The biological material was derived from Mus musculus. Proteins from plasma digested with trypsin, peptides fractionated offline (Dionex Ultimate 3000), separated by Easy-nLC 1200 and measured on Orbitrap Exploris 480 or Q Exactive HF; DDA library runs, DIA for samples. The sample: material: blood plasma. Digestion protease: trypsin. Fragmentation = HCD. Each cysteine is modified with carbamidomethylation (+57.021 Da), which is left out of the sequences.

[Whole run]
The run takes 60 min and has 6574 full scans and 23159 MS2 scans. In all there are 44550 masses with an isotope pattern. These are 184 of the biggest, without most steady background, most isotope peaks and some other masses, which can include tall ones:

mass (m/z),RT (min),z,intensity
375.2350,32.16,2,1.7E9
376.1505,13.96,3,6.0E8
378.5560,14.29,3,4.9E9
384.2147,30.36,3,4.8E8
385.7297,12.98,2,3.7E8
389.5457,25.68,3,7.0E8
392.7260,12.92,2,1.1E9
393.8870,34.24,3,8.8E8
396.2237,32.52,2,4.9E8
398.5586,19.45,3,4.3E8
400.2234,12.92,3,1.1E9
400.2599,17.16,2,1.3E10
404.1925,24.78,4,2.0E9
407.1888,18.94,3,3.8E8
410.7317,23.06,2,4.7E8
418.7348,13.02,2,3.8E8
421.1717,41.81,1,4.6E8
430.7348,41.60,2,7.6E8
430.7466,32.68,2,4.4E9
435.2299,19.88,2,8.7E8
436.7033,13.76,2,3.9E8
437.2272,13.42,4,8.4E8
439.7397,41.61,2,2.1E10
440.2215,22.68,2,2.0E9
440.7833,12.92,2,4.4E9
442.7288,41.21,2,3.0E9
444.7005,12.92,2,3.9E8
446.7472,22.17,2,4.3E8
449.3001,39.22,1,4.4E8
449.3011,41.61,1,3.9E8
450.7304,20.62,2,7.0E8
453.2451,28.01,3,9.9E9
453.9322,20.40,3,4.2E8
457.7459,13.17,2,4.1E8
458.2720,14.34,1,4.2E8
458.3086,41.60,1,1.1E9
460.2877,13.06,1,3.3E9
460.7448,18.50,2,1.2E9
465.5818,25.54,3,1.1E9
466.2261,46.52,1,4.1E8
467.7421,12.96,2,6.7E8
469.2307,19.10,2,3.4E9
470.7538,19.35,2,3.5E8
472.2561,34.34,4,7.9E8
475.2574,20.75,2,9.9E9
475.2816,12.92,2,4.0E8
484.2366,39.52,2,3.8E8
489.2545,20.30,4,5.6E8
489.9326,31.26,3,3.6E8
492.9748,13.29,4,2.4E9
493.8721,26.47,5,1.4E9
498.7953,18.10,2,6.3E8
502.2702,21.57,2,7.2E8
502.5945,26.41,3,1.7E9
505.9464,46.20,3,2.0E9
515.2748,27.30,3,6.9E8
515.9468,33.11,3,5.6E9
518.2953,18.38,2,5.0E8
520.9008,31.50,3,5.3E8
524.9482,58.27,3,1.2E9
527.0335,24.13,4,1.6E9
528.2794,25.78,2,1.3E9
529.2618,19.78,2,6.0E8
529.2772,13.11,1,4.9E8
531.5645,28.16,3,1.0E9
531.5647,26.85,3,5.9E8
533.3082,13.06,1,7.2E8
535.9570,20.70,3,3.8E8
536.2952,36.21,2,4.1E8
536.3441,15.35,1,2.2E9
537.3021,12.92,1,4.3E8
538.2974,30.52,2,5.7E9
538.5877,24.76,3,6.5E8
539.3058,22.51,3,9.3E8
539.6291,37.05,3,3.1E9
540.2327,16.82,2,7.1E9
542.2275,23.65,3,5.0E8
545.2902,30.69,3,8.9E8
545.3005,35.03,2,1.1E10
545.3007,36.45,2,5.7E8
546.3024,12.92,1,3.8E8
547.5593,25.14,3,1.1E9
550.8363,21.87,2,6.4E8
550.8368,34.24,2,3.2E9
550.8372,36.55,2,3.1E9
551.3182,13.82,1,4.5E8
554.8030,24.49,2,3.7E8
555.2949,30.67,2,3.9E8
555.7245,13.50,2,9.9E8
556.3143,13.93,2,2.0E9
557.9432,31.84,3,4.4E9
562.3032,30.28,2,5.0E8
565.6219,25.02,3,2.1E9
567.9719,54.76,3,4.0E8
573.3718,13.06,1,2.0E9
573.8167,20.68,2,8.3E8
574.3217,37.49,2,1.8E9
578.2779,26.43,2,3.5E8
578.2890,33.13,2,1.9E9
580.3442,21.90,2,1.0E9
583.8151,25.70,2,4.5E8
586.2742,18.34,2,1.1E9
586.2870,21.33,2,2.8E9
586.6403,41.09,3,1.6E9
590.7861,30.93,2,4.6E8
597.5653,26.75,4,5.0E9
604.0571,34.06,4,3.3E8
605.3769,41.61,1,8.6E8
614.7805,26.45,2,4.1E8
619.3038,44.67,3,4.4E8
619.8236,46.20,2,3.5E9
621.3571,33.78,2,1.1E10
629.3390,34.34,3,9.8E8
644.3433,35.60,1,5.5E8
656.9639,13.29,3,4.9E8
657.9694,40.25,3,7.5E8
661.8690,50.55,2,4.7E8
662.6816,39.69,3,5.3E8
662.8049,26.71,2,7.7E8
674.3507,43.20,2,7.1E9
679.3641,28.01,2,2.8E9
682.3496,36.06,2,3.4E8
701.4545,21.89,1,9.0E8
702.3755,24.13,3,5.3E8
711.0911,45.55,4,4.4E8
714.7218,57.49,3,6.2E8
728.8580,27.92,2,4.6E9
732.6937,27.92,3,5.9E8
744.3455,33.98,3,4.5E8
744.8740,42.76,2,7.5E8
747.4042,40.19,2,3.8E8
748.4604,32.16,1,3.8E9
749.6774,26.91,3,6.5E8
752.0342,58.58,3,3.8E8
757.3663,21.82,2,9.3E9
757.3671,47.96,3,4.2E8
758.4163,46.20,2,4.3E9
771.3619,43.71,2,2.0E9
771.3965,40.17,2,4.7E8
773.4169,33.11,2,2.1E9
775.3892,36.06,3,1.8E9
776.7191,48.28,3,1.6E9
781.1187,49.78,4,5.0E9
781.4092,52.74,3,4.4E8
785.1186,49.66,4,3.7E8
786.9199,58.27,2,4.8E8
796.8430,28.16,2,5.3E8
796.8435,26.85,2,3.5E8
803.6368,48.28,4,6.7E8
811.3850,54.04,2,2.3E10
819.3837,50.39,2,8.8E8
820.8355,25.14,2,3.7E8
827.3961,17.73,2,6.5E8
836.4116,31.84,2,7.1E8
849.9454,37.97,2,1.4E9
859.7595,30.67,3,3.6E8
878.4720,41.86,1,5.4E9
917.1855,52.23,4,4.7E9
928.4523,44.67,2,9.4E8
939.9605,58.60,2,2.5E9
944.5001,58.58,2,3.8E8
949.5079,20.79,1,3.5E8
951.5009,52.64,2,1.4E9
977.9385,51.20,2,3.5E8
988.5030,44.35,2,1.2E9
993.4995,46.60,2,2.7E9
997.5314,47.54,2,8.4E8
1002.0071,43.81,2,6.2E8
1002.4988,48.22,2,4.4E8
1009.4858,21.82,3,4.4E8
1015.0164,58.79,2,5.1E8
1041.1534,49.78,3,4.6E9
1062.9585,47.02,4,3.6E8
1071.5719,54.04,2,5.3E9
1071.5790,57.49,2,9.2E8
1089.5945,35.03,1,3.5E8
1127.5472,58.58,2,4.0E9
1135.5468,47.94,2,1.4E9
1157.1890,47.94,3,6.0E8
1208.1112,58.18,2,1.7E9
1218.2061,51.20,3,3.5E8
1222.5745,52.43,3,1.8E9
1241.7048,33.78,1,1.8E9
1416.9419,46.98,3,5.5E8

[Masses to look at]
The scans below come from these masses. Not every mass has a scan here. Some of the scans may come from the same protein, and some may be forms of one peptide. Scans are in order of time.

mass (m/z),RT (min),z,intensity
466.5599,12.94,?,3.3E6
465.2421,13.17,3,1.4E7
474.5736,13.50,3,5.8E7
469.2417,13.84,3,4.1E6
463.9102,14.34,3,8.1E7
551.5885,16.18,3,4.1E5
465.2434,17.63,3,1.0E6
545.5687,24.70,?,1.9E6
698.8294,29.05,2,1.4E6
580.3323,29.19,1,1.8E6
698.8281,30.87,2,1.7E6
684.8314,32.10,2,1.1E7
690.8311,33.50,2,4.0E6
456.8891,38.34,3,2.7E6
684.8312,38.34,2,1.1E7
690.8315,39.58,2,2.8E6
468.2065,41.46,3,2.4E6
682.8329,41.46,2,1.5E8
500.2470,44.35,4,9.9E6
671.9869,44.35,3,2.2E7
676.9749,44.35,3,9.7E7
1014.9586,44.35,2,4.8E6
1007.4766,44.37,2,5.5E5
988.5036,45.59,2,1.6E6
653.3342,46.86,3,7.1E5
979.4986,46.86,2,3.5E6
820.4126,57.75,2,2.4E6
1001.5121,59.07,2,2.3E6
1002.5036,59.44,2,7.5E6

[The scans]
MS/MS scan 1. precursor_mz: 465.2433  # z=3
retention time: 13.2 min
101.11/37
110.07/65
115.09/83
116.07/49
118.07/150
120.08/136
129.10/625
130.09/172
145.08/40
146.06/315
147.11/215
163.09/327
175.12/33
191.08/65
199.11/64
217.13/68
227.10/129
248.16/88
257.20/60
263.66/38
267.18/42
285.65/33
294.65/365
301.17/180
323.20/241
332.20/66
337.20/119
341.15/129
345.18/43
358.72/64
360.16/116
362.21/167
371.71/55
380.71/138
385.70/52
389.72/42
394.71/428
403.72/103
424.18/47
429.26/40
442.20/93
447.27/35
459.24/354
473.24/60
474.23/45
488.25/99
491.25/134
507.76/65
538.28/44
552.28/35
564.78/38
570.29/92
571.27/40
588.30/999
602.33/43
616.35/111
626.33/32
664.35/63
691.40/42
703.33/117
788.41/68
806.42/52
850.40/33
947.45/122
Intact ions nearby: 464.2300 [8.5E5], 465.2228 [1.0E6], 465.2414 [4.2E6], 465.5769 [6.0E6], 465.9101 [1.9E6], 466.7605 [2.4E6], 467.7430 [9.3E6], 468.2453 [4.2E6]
Best candidate: W(+3.99)KKPFDPENTK
Reliability: 0.90
Close rivals: none close
From: Alpha-1-antitrypsin 1-5 (Serpina1e, Q00898)
Peaks accounted for:
mz,ion
147.11,y1
248.16,y2
362.21,y3
491.25,y4
588.30,y5
294.65,y5^2+
703.33,y6
850.40,y7
947.45,y8
474.23,y8^2+
538.28,y9^2+
602.33,y10^2+
447.27,b3
691.40,b5
806.42,b6
403.72,b6^2+
129.10,y1-18
130.09,y1-17
116.07,y2-17^2+
345.18,y3-17
473.24,y4-18
570.29,y5-18
571.27,y5-17
285.65,y5-18^2+
301.17,b2-18
429.26,b3-18
263.66,b4-18^2+
337.20,b5-18^2+
788.41,b6-18
394.71,b6-18^2+
507.76,b8-18^2+
564.78,b9-18^2+
163.09,a1
459.24,precursor-18^3+
199.11,int(PE-28)
227.10,int(PE)
257.20,int(KK)
341.15,int(PEN)
360.16,int(PFD)
442.20,int(PENT)
488.25,int(KPFD)
101.11,immonium K
120.08,immonium F

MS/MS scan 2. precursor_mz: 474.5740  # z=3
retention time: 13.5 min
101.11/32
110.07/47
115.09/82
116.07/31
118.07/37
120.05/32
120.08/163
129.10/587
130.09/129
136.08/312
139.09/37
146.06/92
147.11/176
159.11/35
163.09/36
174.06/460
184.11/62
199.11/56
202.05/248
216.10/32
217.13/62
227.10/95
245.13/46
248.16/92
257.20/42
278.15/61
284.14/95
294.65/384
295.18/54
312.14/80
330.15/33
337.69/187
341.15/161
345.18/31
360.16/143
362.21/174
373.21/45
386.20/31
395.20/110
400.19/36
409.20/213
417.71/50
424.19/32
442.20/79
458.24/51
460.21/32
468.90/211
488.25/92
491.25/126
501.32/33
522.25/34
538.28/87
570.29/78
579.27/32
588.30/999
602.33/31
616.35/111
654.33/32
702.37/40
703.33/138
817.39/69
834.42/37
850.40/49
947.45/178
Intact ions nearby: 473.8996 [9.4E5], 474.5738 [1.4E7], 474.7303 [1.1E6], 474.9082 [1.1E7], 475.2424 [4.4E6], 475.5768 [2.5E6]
Compared with scan 1, this peptide measures about 27.99 Da heavier. Shared peaks include that scan's y4, y5, y5^2+, y6, y7, y8, y9^2+ and y10^2+. Moved by the same mass, divided by the ion's charge: that scan's b6 to 834.42, b6^2+ to 417.71.
Best candidate: W(+31.99)KKPFDPENTK
Reliability: 0.90
Close rivals: none close
From: Alpha-1-antitrypsin 1-5 (Serpina1e, Q00898)
Peaks accounted for:
mz,ion
147.11,y1
248.16,y2
362.21,y3
491.25,y4
588.30,y5
294.65,y5^2+
703.33,y6
850.40,y7
947.45,y8
538.28,y9^2+
602.33,y10^2+
834.42,b6
417.71,b6^2+
129.10,y1-18
130.09,y1-17
116.07,y2-17^2+
345.18,y3-17
570.29,y5-18
330.15,b2-17
458.24,b3-17
278.15,b4-17^2+
702.37,b5-17
817.39,b6-17
409.20,b6-17^2+
522.25,b8-17^2+
579.27,b9-17^2+
468.90,precursor-17^3+
199.11,int(PE-28)
216.10,int(NT)
217.13,int(PF-28)
227.10,int(PE)
245.13,int(PF)
257.20,int(KK)
341.15,int(PEN)
360.16,int(PFD)
442.20,int(PENT)
488.25,int(KPFD)
501.32,int(KKPF)
101.11,immonium K
120.08,immonium F

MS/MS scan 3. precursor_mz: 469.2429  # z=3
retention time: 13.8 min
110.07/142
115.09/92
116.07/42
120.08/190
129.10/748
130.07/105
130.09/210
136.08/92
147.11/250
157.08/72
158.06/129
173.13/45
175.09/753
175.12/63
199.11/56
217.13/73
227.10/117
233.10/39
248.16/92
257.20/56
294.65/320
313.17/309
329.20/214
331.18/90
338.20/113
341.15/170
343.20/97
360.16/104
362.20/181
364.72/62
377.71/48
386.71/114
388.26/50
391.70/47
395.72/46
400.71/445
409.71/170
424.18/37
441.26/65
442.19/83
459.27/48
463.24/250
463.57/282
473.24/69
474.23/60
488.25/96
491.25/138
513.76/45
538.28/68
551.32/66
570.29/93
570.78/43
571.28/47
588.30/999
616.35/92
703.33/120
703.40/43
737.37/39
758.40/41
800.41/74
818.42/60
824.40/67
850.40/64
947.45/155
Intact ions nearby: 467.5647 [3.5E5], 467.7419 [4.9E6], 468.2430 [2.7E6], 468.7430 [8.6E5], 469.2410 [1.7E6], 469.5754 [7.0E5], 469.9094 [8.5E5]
Against scan 1, the neutral mass is about 12.00 Da heavier. The peaks in common include scan 1's y4, y5, y5^2+, y6, y7, y8, y8^2+ and y9^2+. Shifted by that mass, divided by the ion's charge: that scan's b3 to 459.27, b5 to 703.40, b6 to 818.42, b6^2+ to 409.71.
Best candidate: W(+15.99)KKPFDPENTK
Reliability: 0.75
Close rivals: another sequence or form - 0.25
From: Alpha-1-antitrypsin 1-5 (Serpina1e, Q00898), if the peptide is right
Peaks accounted for:
mz,ion
147.11,y1
248.16,y2
362.20,y3
491.25,y4
588.30,y5
294.65,y5^2+
703.33,y6
850.40,y7
947.45,y8
474.23,y8^2+
538.28,y9^2+
331.18,b2
459.27,b3
703.40,b5
818.42,b6
409.71,b6^2+
129.10,y1-18
130.09,y1-17
116.07,y2-17^2+
473.24,y4-18
570.29,y5-18
571.28,y5-17
313.17,b2-18
441.26,b3-18
343.20,b5-18^2+
800.41,b6-18
400.71,b6-18^2+
513.76,b8-18^2+
570.78,b9-18^2+
175.09,a1
463.24,precursor-18^3+
199.11,int(PE-28)
227.10,int(PE)
257.20,int(KK)
341.15,int(PEN)
360.16,int(PFD)
442.19,int(PENT)
488.25,int(KPFD)
120.08,immonium F
463.57,precursor-18^3+ M+1

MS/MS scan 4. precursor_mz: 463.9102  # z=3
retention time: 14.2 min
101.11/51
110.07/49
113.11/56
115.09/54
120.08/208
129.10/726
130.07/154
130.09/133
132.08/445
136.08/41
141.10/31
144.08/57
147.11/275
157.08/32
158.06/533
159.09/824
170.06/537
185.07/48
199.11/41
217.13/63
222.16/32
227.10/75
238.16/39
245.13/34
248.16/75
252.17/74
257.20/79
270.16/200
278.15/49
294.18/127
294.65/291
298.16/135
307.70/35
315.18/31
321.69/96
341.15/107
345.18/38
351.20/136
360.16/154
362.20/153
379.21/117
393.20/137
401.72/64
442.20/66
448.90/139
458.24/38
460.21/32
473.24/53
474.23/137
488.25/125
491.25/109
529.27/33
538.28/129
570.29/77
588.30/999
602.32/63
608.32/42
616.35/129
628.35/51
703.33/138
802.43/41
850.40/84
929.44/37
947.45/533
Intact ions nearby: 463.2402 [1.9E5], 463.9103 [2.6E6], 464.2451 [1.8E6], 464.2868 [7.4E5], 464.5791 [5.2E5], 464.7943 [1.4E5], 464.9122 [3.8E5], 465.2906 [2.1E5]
Against scan 1, this peptide measures about 4.00 Da lighter. Shared peaks include scan 1's y5, y5^2+, y6, y7, y8, y8^2+, y9^2+ and y10^2+. Shifted by that mass, divided by the ion's charge: scan 1's b6 to 802.43, b6^2+ to 401.72.
Best candidate: WKKPFDPENTK
Reliability: 0.99
Close rivals: none close
From: Alpha-1-antitrypsin 1-5 (Serpina1e, Q00898)
Peaks accounted for:
mz,ion
147.11,y1
248.16,y2
362.20,y3
491.25,y4
588.30,y5
294.65,y5^2+
703.33,y6
850.40,y7
947.45,y8
474.23,y8^2+
538.28,y9^2+
602.32,y10^2+
315.18,b2
802.43,b6
401.72,b6^2+
129.10,y1-18
130.09,y1-17
345.18,y3-17
473.24,y4-18
570.29,y5-18
929.44,y8-18
529.27,y9-18^2+
298.16,b2-17
393.20,b6-17^2+
458.24,precursor-17^3+
199.11,int(PE-28)
217.13,int(PF-28)
227.10,int(PE)
245.13,int(PF)
257.20,int(KK)
341.15,int(PEN)
360.16,int(PFD)
442.20,int(PENT)
488.25,int(KPFD)
101.11,immonium K
120.08,immonium F
159.09,immonium W

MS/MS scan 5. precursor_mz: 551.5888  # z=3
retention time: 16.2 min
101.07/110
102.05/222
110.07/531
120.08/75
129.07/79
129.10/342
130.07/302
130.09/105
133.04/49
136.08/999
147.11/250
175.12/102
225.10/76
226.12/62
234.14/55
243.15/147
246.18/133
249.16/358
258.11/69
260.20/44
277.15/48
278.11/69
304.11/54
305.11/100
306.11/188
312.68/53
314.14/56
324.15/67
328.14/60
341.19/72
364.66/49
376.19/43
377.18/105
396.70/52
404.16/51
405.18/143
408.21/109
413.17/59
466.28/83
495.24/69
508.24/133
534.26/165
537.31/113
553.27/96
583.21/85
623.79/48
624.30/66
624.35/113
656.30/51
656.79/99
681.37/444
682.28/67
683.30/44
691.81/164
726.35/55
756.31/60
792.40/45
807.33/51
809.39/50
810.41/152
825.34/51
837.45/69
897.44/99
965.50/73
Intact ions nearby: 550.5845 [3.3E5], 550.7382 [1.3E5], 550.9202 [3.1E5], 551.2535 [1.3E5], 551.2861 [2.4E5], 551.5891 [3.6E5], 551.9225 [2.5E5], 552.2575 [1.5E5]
Best candidate: (+26.02)-MLHSCTSEGSAYRK
Reliability: 0.85
Close rivals: another sequence or form - 0.15
From: Hepatocyte growth factor activator serine protease (Hgfac, Q9R098)
Peaks accounted for:
mz,ion
147.11,y1
466.28,y3
537.31,y4
624.35,y5
312.68,y5^2+
681.37,y6
341.19,y6^2+
810.41,y7
897.44,y8
691.81,y12^2+
408.21,b3
495.24,b4
328.14,b5^2+
756.31,b6
129.10,y1-18
130.09,y1-17
792.40,y7-18
396.70,y7-18^2+
825.34,b7-18
413.17,b7-18^2+
130.07,a1
243.15,a2
225.10,int(HS)
102.05,immonium E
110.07,immonium H
133.04,immonium C(cam)
136.08,immonium Y

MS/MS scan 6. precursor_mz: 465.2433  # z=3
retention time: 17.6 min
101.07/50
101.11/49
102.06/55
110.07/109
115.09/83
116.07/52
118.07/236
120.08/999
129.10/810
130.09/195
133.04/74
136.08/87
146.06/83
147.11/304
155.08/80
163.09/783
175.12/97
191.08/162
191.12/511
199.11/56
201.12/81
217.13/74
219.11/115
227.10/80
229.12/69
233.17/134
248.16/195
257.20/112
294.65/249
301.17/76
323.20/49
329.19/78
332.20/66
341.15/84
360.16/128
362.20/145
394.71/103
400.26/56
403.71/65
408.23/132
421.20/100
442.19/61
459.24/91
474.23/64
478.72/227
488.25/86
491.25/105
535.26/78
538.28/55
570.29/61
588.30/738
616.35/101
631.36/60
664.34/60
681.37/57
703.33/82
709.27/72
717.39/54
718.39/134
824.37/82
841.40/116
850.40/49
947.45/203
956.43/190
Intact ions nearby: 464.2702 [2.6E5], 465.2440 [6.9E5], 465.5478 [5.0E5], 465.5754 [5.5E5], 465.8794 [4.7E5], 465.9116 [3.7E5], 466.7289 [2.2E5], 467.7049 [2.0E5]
The same precursor as scan 1, but 4 min later. Recurring here: scan 1's y4, y5, y5^2+, y6, y7, y8, y8^2+ and y9^2+.
Best candidate: W(+3.99)KKPFDPENTK
Reliability: 0.90
Close rivals: none close
From: Alpha-1-antitrypsin 1-5 (Serpina1e, Q00898)
Peaks accounted for:
mz,ion
147.11,y1
248.16,y2
362.20,y3
491.25,y4
588.30,y5
294.65,y5^2+
703.33,y6
850.40,y7
947.45,y8
474.23,y8^2+
538.28,y9^2+
403.71,b6^2+
129.10,y1-18
130.09,y1-17
116.07,y2-17^2+
570.29,y5-18
301.17,b2-18
394.71,b6-18^2+
163.09,a1
459.24,precursor-18^3+
199.11,int(PE-28)
227.10,int(PE)
257.20,int(KK)
341.15,int(PEN)
360.16,int(PFD)
442.19,int(PENT)
488.25,int(KPFD)
101.11,immonium K
102.06,immonium E
120.08,immonium F

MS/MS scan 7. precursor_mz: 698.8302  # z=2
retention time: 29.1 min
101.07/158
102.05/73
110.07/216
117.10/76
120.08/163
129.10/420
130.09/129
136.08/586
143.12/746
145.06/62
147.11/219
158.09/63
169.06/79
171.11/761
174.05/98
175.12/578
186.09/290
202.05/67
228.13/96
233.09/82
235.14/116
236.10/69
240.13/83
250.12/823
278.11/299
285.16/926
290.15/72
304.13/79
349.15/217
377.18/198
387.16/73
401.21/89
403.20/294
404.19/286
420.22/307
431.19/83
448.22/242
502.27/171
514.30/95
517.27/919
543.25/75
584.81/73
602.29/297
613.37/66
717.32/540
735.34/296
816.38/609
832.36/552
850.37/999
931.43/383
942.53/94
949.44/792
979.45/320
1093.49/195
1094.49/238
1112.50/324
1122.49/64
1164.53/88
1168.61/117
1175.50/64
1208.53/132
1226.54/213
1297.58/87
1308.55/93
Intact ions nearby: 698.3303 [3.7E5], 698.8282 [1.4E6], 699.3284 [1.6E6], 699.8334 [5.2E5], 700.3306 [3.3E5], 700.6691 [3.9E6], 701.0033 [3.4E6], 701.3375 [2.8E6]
Best candidate: VANYVDW(+31.99)INDR
Reliability: 0.90
Close rivals: none close
From: Hepatocyte growth factor activator serine protease (Hgfac, Q9R098)
Peaks accounted for:
mz,ion
175.12,y1
290.15,y2
404.19,y3
517.27,y4
735.34,y5
850.37,y6
949.44,y7
1112.50,y8
1226.54,y9
1297.58,y10
171.11,b2
285.16,b3
448.22,b4
158.09,y1-17
387.16,y3-17
717.32,y5-18
832.36,y6-18
931.43,y7-18
1094.49,y8-18
1208.53,y9-18
431.19,b4-17
143.12,a2
420.22,a4
186.09,int(AN)
228.13,int(IN)
250.12,int(NY-28)
278.11,int(NY)
349.15,int(ANY)
377.18,int(NYV)
136.08,immonium Y

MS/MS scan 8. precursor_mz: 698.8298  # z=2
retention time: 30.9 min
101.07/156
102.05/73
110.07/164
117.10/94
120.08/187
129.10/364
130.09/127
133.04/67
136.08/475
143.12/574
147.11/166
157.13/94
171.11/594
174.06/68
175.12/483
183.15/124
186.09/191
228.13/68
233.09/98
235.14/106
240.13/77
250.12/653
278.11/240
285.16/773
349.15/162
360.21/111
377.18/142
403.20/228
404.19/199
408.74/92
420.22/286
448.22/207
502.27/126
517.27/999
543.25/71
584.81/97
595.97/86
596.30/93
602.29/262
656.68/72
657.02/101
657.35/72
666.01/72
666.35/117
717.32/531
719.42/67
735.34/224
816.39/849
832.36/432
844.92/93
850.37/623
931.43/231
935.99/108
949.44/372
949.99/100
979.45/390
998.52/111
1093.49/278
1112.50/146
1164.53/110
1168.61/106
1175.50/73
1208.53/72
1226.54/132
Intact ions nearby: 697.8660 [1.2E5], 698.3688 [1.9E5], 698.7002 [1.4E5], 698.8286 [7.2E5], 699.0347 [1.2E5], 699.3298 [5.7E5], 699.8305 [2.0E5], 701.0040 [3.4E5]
The same precursor as scan 7, but 2 min later. Recurring here: that scan's y1, y3, y4, y5, y6, y7, y8 and y9.
Best candidate: VANYVDW(+31.99)INDR
Reliability: 0.90
Close rivals: none close
From: Hepatocyte growth factor activator serine protease (Hgfac, Q9R098)
Peaks accounted for:
mz,ion
175.12,y1
404.19,y3
517.27,y4
735.34,y5
850.37,y6
949.44,y7
1112.50,y8
1226.54,y9
171.11,b2
285.16,b3
448.22,b4
832.36,y6-18
931.43,y7-18
1208.53,y9-18
143.12,a2
420.22,a4
186.09,int(AN)
228.13,int(IN)
250.12,int(NY-28)
278.11,int(NY)
349.15,int(ANY)
377.18,int(NYV)
136.08,immonium Y

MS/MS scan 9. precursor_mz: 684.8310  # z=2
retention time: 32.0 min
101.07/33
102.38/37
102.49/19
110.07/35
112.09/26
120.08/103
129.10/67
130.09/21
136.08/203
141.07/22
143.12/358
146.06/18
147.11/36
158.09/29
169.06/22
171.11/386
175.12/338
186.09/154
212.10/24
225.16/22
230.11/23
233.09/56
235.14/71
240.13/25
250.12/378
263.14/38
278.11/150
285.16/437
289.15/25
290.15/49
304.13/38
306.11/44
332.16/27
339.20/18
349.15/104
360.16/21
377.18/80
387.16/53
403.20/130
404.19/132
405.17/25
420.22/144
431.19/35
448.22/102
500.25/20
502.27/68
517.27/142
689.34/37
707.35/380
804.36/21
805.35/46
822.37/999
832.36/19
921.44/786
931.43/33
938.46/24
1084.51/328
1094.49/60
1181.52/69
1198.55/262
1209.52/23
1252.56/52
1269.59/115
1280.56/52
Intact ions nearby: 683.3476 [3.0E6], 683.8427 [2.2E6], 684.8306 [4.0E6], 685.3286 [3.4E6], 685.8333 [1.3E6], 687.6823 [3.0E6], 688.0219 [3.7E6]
Compared with scan 8, the neutral mass is about 28.00 Da lighter. Shared peaks include that scan's b2, b3, b4, y1, y3 and y4. Moved by the same mass: that scan's y5 to 707.35, y6 to 822.37, y7 to 921.44, y8 to 1084.51, y9 to 1198.55.
Best candidate: VANYVDW(+3.99)INDR
Reliability: 0.90
Close rivals: none close
From: Hepatocyte growth factor activator serine protease (Hgfac, Q9R098)
Peaks accounted for:
mz,ion
175.12,y1
290.15,y2
404.19,y3
517.27,y4
707.35,y5
822.37,y6
921.44,y7
1084.51,y8
1198.55,y9
1269.59,y10
171.11,b2
285.16,b3
448.22,b4
158.09,y1-17
387.16,y3-17
500.25,y4-17
689.34,y5-18
804.36,y6-18
805.35,y6-17
1181.52,y9-17
1252.56,y10-17
431.19,b4-17
143.12,a2
420.22,a4
186.09,int(AN)
235.14,int(YV-28)
250.12,int(NY-28)
263.14,int(YV)
278.11,int(NY)
306.11,int(DW(+3.99))
349.15,int(ANY)
377.18,int(NYV)
112.09,immonium R-17
136.08,immonium Y

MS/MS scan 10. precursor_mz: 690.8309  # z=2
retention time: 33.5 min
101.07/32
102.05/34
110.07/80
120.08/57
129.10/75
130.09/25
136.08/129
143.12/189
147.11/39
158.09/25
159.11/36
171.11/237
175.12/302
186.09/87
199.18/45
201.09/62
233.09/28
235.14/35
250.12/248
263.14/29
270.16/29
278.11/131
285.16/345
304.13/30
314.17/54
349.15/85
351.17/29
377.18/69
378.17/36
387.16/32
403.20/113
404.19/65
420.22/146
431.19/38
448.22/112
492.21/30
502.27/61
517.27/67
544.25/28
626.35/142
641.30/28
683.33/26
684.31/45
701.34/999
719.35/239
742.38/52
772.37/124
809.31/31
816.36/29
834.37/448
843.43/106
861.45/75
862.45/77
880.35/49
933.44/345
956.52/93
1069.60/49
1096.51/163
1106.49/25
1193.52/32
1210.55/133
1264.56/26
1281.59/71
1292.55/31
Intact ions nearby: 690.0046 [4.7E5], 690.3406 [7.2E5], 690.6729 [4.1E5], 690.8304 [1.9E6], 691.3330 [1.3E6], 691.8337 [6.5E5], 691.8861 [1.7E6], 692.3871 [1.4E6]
Relative to scan 9, the neutral mass is about 12.00 Da heavier. The peaks in common include scan 9's b2, b3, b4, y1, y3 and y4. Moved by the same mass: that scan's y5 to 719.35, y6 to 834.37, y7 to 933.44, y8 to 1096.51, y9 to 1210.55.
Best candidate: VANYVDW(+15.99)INDR
Reliability: 0.90
Close rivals: none close
From: Hepatocyte growth factor activator serine protease (Hgfac, Q9R098)
Peaks accounted for:
mz,ion
175.12,y1
404.19,y3
517.27,y4
719.35,y5
834.37,y6
933.44,y7
1096.51,y8
1210.55,y9
1281.59,y10
171.11,b2
285.16,b3
448.22,b4
158.09,y1-17
387.16,y3-17
701.34,y5-18
351.17,y5-18^2+
816.36,y6-18
1193.52,y9-17
1264.56,y10-17
431.19,b4-17
143.12,a2
420.22,a4
186.09,int(AN)
235.14,int(YV-28)
250.12,int(NY-28)
263.14,int(YV)
278.11,int(NY)
349.15,int(ANY)
377.18,int(NYV)
378.17,int(YVD)
492.21,int(NYVD)
136.08,immonium Y

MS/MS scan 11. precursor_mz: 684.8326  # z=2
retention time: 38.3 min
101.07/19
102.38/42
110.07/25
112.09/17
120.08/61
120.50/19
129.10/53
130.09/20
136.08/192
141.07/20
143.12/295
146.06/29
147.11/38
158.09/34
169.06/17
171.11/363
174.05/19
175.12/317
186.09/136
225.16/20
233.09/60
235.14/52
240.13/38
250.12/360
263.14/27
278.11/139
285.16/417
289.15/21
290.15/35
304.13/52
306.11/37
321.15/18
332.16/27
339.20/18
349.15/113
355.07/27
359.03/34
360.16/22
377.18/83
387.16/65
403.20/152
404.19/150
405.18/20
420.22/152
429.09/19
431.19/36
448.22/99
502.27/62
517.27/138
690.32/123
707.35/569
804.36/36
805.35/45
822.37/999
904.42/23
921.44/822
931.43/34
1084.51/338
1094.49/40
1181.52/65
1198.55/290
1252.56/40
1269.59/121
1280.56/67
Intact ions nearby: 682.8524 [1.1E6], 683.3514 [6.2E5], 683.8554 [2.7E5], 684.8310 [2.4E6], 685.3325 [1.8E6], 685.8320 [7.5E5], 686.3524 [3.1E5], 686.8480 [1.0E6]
Same precursor as scan 9, but 6 min later. The peaks in common include scan 9's y3, y4, y5, y6, y7, y8, y9 and y10.
Best candidate: VANYVDW(+3.99)INDR
Reliability: 0.90
Close rivals: none close
From: Hepatocyte growth factor activator serine protease (Hgfac, Q9R098)
Peaks accounted for:
mz,ion
175.12,y1
290.15,y2
404.19,y3
517.27,y4
707.35,y5
822.37,y6
921.44,y7
1084.51,y8
1198.55,y9
1269.59,y10
171.11,b2
285.16,b3
448.22,b4
158.09,y1-17
387.16,y3-17
690.32,y5-17
804.36,y6-18
805.35,y6-17
904.42,y7-17
1181.52,y9-17
1252.56,y10-17
431.19,b4-17
143.12,a2
420.22,a4
186.09,int(AN)
235.14,int(YV-28)
250.12,int(NY-28)
263.14,int(YV)
278.11,int(NY)
306.11,int(DW(+3.99))
349.15,int(ANY)
377.18,int(NYV)
405.18,int(VDW(+3.99))
112.09,immonium R-17
136.08,immonium Y

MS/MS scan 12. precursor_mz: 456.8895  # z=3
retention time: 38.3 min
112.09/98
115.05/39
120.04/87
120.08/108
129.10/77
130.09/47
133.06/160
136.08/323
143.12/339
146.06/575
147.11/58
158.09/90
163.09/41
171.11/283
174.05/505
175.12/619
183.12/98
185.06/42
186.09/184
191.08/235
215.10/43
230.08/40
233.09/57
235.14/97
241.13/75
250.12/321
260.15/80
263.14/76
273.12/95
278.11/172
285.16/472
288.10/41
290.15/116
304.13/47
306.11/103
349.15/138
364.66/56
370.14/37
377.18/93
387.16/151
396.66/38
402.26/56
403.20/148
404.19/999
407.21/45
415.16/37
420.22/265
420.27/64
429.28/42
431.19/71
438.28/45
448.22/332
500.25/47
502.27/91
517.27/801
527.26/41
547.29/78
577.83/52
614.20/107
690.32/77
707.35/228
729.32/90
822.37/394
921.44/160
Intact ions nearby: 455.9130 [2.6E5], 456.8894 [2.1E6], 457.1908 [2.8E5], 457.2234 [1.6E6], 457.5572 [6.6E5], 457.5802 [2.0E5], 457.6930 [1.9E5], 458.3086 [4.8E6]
Same neutral mass as scan 9, in a different charge state, but 6 min later. Shared peaks include scan 9's b4, y1, y2, y3, y4, y5, y6 and y7.
Best candidate: VANYVDW(+3.99)INDR
Reliability: 0.90
Close rivals: none close
From: Hepatocyte growth factor activator serine protease (Hgfac, Q9R098)
Peaks accounted for:
mz,ion
175.12,y1
290.15,y2
404.19,y3
517.27,y4
707.35,y5
822.37,y6
921.44,y7
171.11,b2
285.16,b3
448.22,b4
547.29,b5
158.09,y1-17
273.12,y2-17
387.16,y3-17
500.25,y4-17
690.32,y5-17
431.19,b4-17
143.12,a2
420.22,a4
186.09,int(AN)
215.10,int(VD)
230.08,int(ND)
235.14,int(YV-28)
250.12,int(NY-28)
263.14,int(YV)
278.11,int(NY)
306.11,int(DW(+3.99))
349.15,int(ANY)
377.18,int(NYV)
112.09,immonium R-17
136.08,immonium Y

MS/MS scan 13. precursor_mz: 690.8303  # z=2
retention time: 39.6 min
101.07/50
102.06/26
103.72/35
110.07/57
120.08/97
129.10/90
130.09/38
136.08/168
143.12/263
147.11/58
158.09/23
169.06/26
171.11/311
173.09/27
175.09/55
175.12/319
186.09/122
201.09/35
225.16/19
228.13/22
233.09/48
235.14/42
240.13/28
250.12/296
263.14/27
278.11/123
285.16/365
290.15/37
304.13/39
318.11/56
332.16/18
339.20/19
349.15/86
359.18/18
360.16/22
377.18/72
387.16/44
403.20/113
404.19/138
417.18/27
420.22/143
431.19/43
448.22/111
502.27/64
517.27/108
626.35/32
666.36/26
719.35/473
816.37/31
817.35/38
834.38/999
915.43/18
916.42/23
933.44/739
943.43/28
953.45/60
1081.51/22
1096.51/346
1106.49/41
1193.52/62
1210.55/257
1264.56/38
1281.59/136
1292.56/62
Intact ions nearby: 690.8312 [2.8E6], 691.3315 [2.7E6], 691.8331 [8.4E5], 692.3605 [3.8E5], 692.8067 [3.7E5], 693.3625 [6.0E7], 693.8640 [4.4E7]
Same precursor as scan 10, but 6 min later. The peaks in common include that scan's y3, y4, y5, y6, y7, y8, y9 and y10.
Best candidate: VANYVDW(+15.99)INDR
Reliability: 0.90
Close rivals: none close
From: Hepatocyte growth factor activator serine protease (Hgfac, Q9R098)
Peaks accounted for:
mz,ion
175.12,y1
290.15,y2
404.19,y3
517.27,y4
719.35,y5
834.38,y6
933.44,y7
1096.51,y8
1210.55,y9
1281.59,y10
171.11,b2
285.16,b3
448.22,b4
158.09,y1-17
387.16,y3-17
816.37,y6-18
817.35,y6-17
915.43,y7-18
916.42,y7-17
1193.52,y9-17
1264.56,y10-17
431.19,b4-17
143.12,a2
420.22,a4
186.09,int(AN)
228.13,int(IN)
235.14,int(YV-28)
250.12,int(NY-28)
263.14,int(YV)
278.11,int(NY)
318.11,int(DW(+15.99))
349.15,int(ANY)
377.18,int(NYV)
417.18,int(VDW(+15.99))
136.08,immonium Y

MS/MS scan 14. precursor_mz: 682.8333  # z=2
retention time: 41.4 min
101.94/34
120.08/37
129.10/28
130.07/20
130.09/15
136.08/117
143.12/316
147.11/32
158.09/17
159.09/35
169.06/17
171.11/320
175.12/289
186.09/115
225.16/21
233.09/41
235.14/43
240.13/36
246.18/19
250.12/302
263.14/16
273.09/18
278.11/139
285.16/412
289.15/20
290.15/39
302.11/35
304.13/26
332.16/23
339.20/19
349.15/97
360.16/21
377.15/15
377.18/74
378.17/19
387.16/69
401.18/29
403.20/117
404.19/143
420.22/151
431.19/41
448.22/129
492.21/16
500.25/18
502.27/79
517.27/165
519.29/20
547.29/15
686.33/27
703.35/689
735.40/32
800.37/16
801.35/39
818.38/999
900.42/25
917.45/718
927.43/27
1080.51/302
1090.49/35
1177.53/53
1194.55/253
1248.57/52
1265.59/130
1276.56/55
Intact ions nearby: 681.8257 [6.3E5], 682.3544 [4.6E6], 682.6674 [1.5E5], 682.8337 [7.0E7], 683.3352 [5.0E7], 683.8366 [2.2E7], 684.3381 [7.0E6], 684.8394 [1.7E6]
Compared with scan 12, this peptide measures about 3.99 Da lighter. Shared peaks include that scan's b2, b3, b4, b5, y1, y2, y3 and y4. Shifted by that mass: scan 12's y5 to 703.35, y6 to 818.38, y7 to 917.45.
Best candidate: VANYVDWINDR
Reliability: 0.99
Close rivals: none close
From: Hepatocyte growth factor activator serine protease (Hgfac, Q9R098)
Peaks accounted for:
mz,ion
175.12,y1
290.15,y2
404.19,y3
517.27,y4
703.35,y5
818.38,y6
917.45,y7
1080.51,y8
1194.55,y9
1265.59,y10
171.11,b2
285.16,b3
448.22,b4
547.29,b5
158.09,y1-17
387.16,y3-17
500.25,y4-17
686.33,y5-17
800.37,y6-18
801.35,y6-17
401.18,y6-17^2+
900.42,y7-17
1177.53,y9-17
1248.57,y10-17
431.19,b4-17
143.12,a2
420.22,a4
519.29,a5
186.09,int(AN)
235.14,int(YV-28)
250.12,int(NY-28)
263.14,int(YV)
278.11,int(NY)
302.11,int(DW)
349.15,int(ANY)
377.18,int(NYV)
378.17,int(YVD)
492.21,int(NYVD)
136.08,immonium Y
159.09,immonium W

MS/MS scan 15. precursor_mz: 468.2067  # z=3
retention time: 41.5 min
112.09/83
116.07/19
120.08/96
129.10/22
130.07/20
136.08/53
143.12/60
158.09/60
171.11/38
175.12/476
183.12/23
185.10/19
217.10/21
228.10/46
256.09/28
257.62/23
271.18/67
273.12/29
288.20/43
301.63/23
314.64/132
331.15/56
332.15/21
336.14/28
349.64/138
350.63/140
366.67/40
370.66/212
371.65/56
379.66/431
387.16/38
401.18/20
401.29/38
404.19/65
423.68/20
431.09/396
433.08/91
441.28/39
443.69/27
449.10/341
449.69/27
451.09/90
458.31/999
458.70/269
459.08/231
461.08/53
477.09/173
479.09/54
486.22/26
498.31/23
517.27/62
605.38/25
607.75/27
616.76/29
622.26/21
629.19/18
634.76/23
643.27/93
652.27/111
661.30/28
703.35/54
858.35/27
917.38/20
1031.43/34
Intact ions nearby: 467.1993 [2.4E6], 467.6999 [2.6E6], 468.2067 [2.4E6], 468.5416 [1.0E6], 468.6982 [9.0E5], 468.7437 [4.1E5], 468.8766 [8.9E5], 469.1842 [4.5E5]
Against scan 14, this peptide measures about 37.95 Da heavier. Recurring here: that scan's b2, y1, y3, y4 and y5.
Best candidate: VANYVDWINDR with a calcium ion in place of two protons (+37.947 Da); the site is not settled
Reliability: 0.90
Close rivals: none close
From: Hepatocyte growth factor activator serine protease (Hgfac, Q9R098)
Peaks accounted for:
mz,ion
175.12,y1
404.19,y3
517.27,y4
703.35,y5
616.76,y9^2+
652.27,y10^2+
171.11,b2
158.09,y1-17
273.12,y2-17
387.16,y3-17
607.75,y9-18^2+
643.27,y10-18^2+
143.12,a2
112.09,immonium R-17
136.08,immonium Y

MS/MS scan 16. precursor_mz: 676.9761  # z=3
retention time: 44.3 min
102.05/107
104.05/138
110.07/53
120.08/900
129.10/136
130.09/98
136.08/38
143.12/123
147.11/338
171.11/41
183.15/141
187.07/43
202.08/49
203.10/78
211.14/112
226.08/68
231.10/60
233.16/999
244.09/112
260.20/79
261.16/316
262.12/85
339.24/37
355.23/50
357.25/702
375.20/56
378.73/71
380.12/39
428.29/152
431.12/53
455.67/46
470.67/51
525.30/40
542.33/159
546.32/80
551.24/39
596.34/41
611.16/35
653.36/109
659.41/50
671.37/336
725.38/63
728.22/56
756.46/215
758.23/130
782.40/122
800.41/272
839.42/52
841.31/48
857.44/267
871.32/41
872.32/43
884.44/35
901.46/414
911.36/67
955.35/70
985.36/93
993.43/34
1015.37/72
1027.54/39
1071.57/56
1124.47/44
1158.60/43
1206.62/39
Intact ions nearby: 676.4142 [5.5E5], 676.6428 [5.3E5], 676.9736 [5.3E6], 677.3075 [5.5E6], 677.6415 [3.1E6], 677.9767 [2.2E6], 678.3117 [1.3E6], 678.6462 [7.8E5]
Best candidate: IFNSGADLSGITEENAPLK and an iron(III) ion in place of three protons (+52.911 Da), position not fixed by the fragments
Reliability: 0.90
Close rivals: none close
From: Alpha-1-antitrypsin 1-5 (Serpina1e, Q00898)
Peaks accounted for:
mz,ion
147.11,y1
260.20,y2
357.25,y3
428.29,y4
542.33,y5
671.37,y6
800.41,y7
901.46,y8
1071.57,y10
1158.60,y11
261.16,b2
375.20,b3
758.23,b7
871.32,b8
1015.37,b10
129.10,y1-18
130.09,y1-17
339.24,y3-18
525.30,y5-17
653.36,y6-18
782.40,y7-18
884.44,y8-17
233.16,a2
143.12,int(GI-28)
171.11,int(GI)
183.15,int(PL-28)
202.08,int(NS)
203.10,int(TE-28)
211.14,int(PL)
226.08,int(EN-18)
231.10,int(TE)
244.09,int(EN)
262.12,int(FN)
102.05,immonium E
120.08,immonium F
872.32,b8 M+1

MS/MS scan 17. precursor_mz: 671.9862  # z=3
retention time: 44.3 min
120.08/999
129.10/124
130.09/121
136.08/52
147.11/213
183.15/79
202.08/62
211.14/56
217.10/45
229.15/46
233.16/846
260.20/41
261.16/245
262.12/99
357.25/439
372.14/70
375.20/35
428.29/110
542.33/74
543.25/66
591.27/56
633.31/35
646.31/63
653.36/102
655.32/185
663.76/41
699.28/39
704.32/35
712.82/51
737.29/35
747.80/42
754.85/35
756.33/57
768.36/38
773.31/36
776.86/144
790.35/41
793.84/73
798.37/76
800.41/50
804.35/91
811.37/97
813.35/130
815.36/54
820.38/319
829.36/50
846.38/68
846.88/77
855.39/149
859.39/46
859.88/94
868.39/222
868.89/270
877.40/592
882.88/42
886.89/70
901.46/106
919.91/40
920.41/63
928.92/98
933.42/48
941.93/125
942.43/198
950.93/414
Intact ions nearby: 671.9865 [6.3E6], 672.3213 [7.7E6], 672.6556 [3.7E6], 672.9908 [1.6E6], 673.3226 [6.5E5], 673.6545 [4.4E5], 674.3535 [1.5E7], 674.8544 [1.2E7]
Best candidate: not identified

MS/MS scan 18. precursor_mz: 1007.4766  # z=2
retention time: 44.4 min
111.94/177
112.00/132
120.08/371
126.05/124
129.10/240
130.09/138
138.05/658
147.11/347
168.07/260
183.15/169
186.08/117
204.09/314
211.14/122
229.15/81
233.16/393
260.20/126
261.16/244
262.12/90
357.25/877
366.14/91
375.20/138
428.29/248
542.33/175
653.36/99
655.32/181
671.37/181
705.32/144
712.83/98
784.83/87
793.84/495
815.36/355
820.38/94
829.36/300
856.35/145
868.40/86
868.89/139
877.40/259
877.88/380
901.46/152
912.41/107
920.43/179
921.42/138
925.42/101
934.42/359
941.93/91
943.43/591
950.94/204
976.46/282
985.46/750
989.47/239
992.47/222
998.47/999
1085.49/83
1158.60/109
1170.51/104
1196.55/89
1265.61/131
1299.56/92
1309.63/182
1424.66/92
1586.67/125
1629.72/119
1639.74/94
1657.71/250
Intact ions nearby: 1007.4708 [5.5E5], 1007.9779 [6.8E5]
Best candidate: unidentified

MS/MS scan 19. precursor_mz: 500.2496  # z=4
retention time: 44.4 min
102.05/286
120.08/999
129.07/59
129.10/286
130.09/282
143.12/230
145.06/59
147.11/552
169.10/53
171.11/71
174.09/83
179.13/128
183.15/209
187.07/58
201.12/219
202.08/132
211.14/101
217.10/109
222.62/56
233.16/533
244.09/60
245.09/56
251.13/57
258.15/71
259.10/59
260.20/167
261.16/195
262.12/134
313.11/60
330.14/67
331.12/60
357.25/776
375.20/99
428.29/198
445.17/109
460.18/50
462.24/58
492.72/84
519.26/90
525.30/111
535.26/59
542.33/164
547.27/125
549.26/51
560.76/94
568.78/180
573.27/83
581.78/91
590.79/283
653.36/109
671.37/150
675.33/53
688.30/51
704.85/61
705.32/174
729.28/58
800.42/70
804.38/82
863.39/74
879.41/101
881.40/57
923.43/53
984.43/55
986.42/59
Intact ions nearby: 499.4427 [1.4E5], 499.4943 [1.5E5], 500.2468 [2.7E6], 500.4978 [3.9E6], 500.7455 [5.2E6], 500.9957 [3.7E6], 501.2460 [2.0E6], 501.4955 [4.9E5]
Best candidate: none found

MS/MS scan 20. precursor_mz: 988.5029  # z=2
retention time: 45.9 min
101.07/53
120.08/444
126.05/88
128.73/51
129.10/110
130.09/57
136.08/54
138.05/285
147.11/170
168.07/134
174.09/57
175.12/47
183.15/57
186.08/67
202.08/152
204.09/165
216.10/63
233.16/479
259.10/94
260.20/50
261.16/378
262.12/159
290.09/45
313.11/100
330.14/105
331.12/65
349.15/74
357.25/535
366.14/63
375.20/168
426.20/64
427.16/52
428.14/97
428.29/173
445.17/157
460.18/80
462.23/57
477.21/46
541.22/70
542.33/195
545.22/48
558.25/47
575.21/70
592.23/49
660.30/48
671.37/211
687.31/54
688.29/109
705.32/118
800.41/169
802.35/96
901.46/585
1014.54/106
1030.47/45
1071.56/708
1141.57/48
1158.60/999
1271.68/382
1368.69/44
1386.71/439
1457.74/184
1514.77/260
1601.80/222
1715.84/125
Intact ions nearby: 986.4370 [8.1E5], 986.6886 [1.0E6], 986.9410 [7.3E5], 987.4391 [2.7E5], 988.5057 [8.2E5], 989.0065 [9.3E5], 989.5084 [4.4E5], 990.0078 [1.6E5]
Relative to scan 16, the neutral mass is about 52.92 Da lighter. Recurring here: that scan's y3, y4, y5, y6, y7, y8, y10 and y11. Moved by the same mass: that scan's b7 to 705.32.
Best candidate: IFNSGADLSGITEENAPLK
Reliability: 0.99
Close rivals: none close
From: Alpha-1-antitrypsin 1-5 (Serpina1e, Q00898)
Peaks accounted for:
mz,ion
147.11,y1
260.20,y2
357.25,y3
428.29,y4
542.33,y5
671.37,y6
800.41,y7
901.46,y8
1014.54,y9
1071.56,y10
1158.60,y11
1271.68,y12
1386.71,y13
1457.74,y14
1514.77,y15
1601.80,y16
1715.84,y17
261.16,b2
375.20,b3
462.23,b4
705.32,b7
129.10,y1-18
130.09,y1-17
1141.57,y11-17
1368.69,y13-18
687.31,b7-18
688.29,b7-17
233.16,a2
174.09,int(NS-28)
202.08,int(NS)
216.10,int(SGA)
259.10,int(NSG)
262.12,int(FN)
330.14,int(NSGA)
331.12,int(SGAD)
349.15,int(FNS)
120.08,immonium F

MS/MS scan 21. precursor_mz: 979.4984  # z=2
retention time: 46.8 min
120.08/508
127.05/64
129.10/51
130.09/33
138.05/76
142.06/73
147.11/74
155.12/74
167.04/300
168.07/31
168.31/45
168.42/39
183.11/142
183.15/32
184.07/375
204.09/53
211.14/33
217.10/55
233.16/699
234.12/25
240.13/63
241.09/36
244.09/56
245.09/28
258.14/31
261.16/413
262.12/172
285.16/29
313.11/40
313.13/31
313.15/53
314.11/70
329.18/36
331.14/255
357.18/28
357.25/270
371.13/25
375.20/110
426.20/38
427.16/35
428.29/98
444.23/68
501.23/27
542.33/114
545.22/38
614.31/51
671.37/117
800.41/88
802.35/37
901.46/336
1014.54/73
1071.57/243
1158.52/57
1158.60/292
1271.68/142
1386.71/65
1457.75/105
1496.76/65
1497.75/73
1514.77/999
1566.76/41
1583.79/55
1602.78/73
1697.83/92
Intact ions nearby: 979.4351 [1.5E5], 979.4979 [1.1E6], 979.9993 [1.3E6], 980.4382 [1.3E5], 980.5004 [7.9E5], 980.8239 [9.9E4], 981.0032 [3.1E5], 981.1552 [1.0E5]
Against scan 20, the neutral mass is about 18.01 Da lighter. Shared peaks include scan 20's y7, y8, y9, y10, y12, y13, y14 and y15. Moved by the same mass: scan 20's b4 to 444.23, y16 to 1583.79, y17 to 1697.83.
Best candidate: IFNS(-18.01)GADLSGITEENAPLK
Reliability: 0.90
Close rivals: none close
From: Alpha-1-antitrypsin 1-5 (Serpina1e, Q00898)
Peaks accounted for:
mz,ion
147.11,y1
357.25,y3
428.29,y4
542.33,y5
671.37,y6
800.41,y7
901.46,y8
1014.54,y9
1071.57,y10
1271.68,y12
1386.71,y13
1457.75,y14
1514.77,y15
1583.79,y16
1697.83,y17
261.16,b2
375.20,b3
444.23,b4
129.10,y1-18
130.09,y1-17
1496.76,y15-18
1497.75,y15-17
1566.76,y16-17
233.16,a2
127.05,int(S(-18.01)G)
183.15,int(PL-28)
184.07,int(NS(-18.01))
211.14,int(PL)
234.12,int(FN-28)
240.13,int(LSG-18)
241.09,int(NS(-18.01)G)
244.09,int(EN)
258.14,int(LSG)
262.12,int(FN)
313.11,int(S(-18.01)GAD)
313.13,int(FNS(-18.01)-18)
331.14,int(FNS(-18.01))
357.18,int(GADL)
120.08,immonium F

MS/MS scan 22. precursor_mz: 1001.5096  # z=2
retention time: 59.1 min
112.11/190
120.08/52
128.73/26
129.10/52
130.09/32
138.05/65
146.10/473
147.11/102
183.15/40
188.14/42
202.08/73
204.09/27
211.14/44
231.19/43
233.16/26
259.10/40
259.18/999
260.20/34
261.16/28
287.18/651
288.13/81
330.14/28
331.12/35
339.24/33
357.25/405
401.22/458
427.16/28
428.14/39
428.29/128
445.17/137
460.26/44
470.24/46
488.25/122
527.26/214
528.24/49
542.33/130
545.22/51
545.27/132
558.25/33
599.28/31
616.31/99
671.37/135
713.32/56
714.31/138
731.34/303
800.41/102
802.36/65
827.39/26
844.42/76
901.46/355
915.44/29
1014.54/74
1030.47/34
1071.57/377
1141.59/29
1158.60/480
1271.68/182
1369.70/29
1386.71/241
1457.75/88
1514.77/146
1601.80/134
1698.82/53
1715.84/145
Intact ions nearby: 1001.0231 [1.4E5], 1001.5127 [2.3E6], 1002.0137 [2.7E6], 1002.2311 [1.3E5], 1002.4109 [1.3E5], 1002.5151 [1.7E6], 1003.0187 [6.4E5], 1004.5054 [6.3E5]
Best candidate: none found

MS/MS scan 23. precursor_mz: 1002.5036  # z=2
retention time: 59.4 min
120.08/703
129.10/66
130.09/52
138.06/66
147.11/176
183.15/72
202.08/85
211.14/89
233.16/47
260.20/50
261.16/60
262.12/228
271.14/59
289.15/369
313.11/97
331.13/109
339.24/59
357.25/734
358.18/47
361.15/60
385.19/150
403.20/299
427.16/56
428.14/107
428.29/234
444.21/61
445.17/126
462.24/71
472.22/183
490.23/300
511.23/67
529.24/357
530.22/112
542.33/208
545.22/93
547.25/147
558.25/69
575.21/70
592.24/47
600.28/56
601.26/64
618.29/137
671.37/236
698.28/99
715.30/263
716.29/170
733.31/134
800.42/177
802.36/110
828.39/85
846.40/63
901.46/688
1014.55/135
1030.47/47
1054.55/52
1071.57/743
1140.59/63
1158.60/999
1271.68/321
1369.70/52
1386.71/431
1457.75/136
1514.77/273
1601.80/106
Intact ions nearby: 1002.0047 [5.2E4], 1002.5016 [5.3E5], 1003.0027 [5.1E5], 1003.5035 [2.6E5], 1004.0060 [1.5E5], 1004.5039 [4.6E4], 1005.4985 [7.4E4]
Best candidate: no peptide assigned

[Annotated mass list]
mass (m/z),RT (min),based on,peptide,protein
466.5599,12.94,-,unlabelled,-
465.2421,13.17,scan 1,W(+3.99)KKPFDPENTK,Serpina1e
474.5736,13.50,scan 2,W(+31.99)KKPFDPENTK,Serpina1e
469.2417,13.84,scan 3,W(+15.99)KKPFDPENTK (uncertain),"Serpina1e, if the peptide is right"
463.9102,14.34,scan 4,WKKPFDPENTK,Serpina1e
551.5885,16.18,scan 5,(+26.02)-MLHSCTSEGSAYRK,Hgfac
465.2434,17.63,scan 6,W(+3.99)KKPFDPENTK,Serpina1e
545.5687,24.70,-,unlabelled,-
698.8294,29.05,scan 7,VANYVDW(+31.99)INDR,Hgfac
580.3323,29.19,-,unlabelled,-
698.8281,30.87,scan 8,VANYVDW(+31.99)INDR,Hgfac
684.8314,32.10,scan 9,VANYVDW(+3.99)INDR,Hgfac
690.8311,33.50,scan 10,VANYVDW(+15.99)INDR,Hgfac
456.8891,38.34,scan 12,VANYVDW(+3.99)INDR,Hgfac
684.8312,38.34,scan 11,VANYVDW(+3.99)INDR,Hgfac
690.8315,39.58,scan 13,VANYVDW(+15.99)INDR,Hgfac
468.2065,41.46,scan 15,"VANYVDWINDR and a calcium ion in place of two protons (+37.947 Da), position not fixed by the fragments",Hgfac
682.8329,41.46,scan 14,VANYVDWINDR,Hgfac
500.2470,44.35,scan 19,unlabelled,-
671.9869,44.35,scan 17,unlabelled,-
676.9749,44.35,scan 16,"IFNSGADLSGITEENAPLK and an iron(III) ion in place of three protons (+52.911 Da), position not fixed by the fragments",Serpina1e
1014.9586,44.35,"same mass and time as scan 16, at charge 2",IFNSGADLSGITEENAPLK + an iron(III) ion in place of three protons (+52.911 Da) (site open),Serpina1e
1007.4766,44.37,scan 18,unlabelled,-
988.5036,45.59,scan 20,IFNSGADLSGITEENAPLK,Serpina1e
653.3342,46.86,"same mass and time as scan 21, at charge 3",IFNS(-18.01)GADLSGITEENAPLK,Serpina1e
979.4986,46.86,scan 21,IFNS(-18.01)GADLSGITEENAPLK,Serpina1e
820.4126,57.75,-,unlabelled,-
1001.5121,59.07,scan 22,unlabelled,-
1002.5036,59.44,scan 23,unlabelled,-

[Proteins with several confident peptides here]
- Scans 1, 2, 4, 6, 16, 20 and 21: 2 peptides of Alpha-1-antitrypsin 1-5 (Serpina1e, Q00898). These scans cover residues 212-222 and 329-347 of its 413 residues. Scan 3 may belong here too.
- Scans 5, 7, 8, 9, 10, 11, 12, 13, 14 and 15: 2 peptides of Hepatocyte growth factor activator serine protease (Hgfac, Q9R098). These scans cover residues 115-128 and 632-642 of its 653 residues.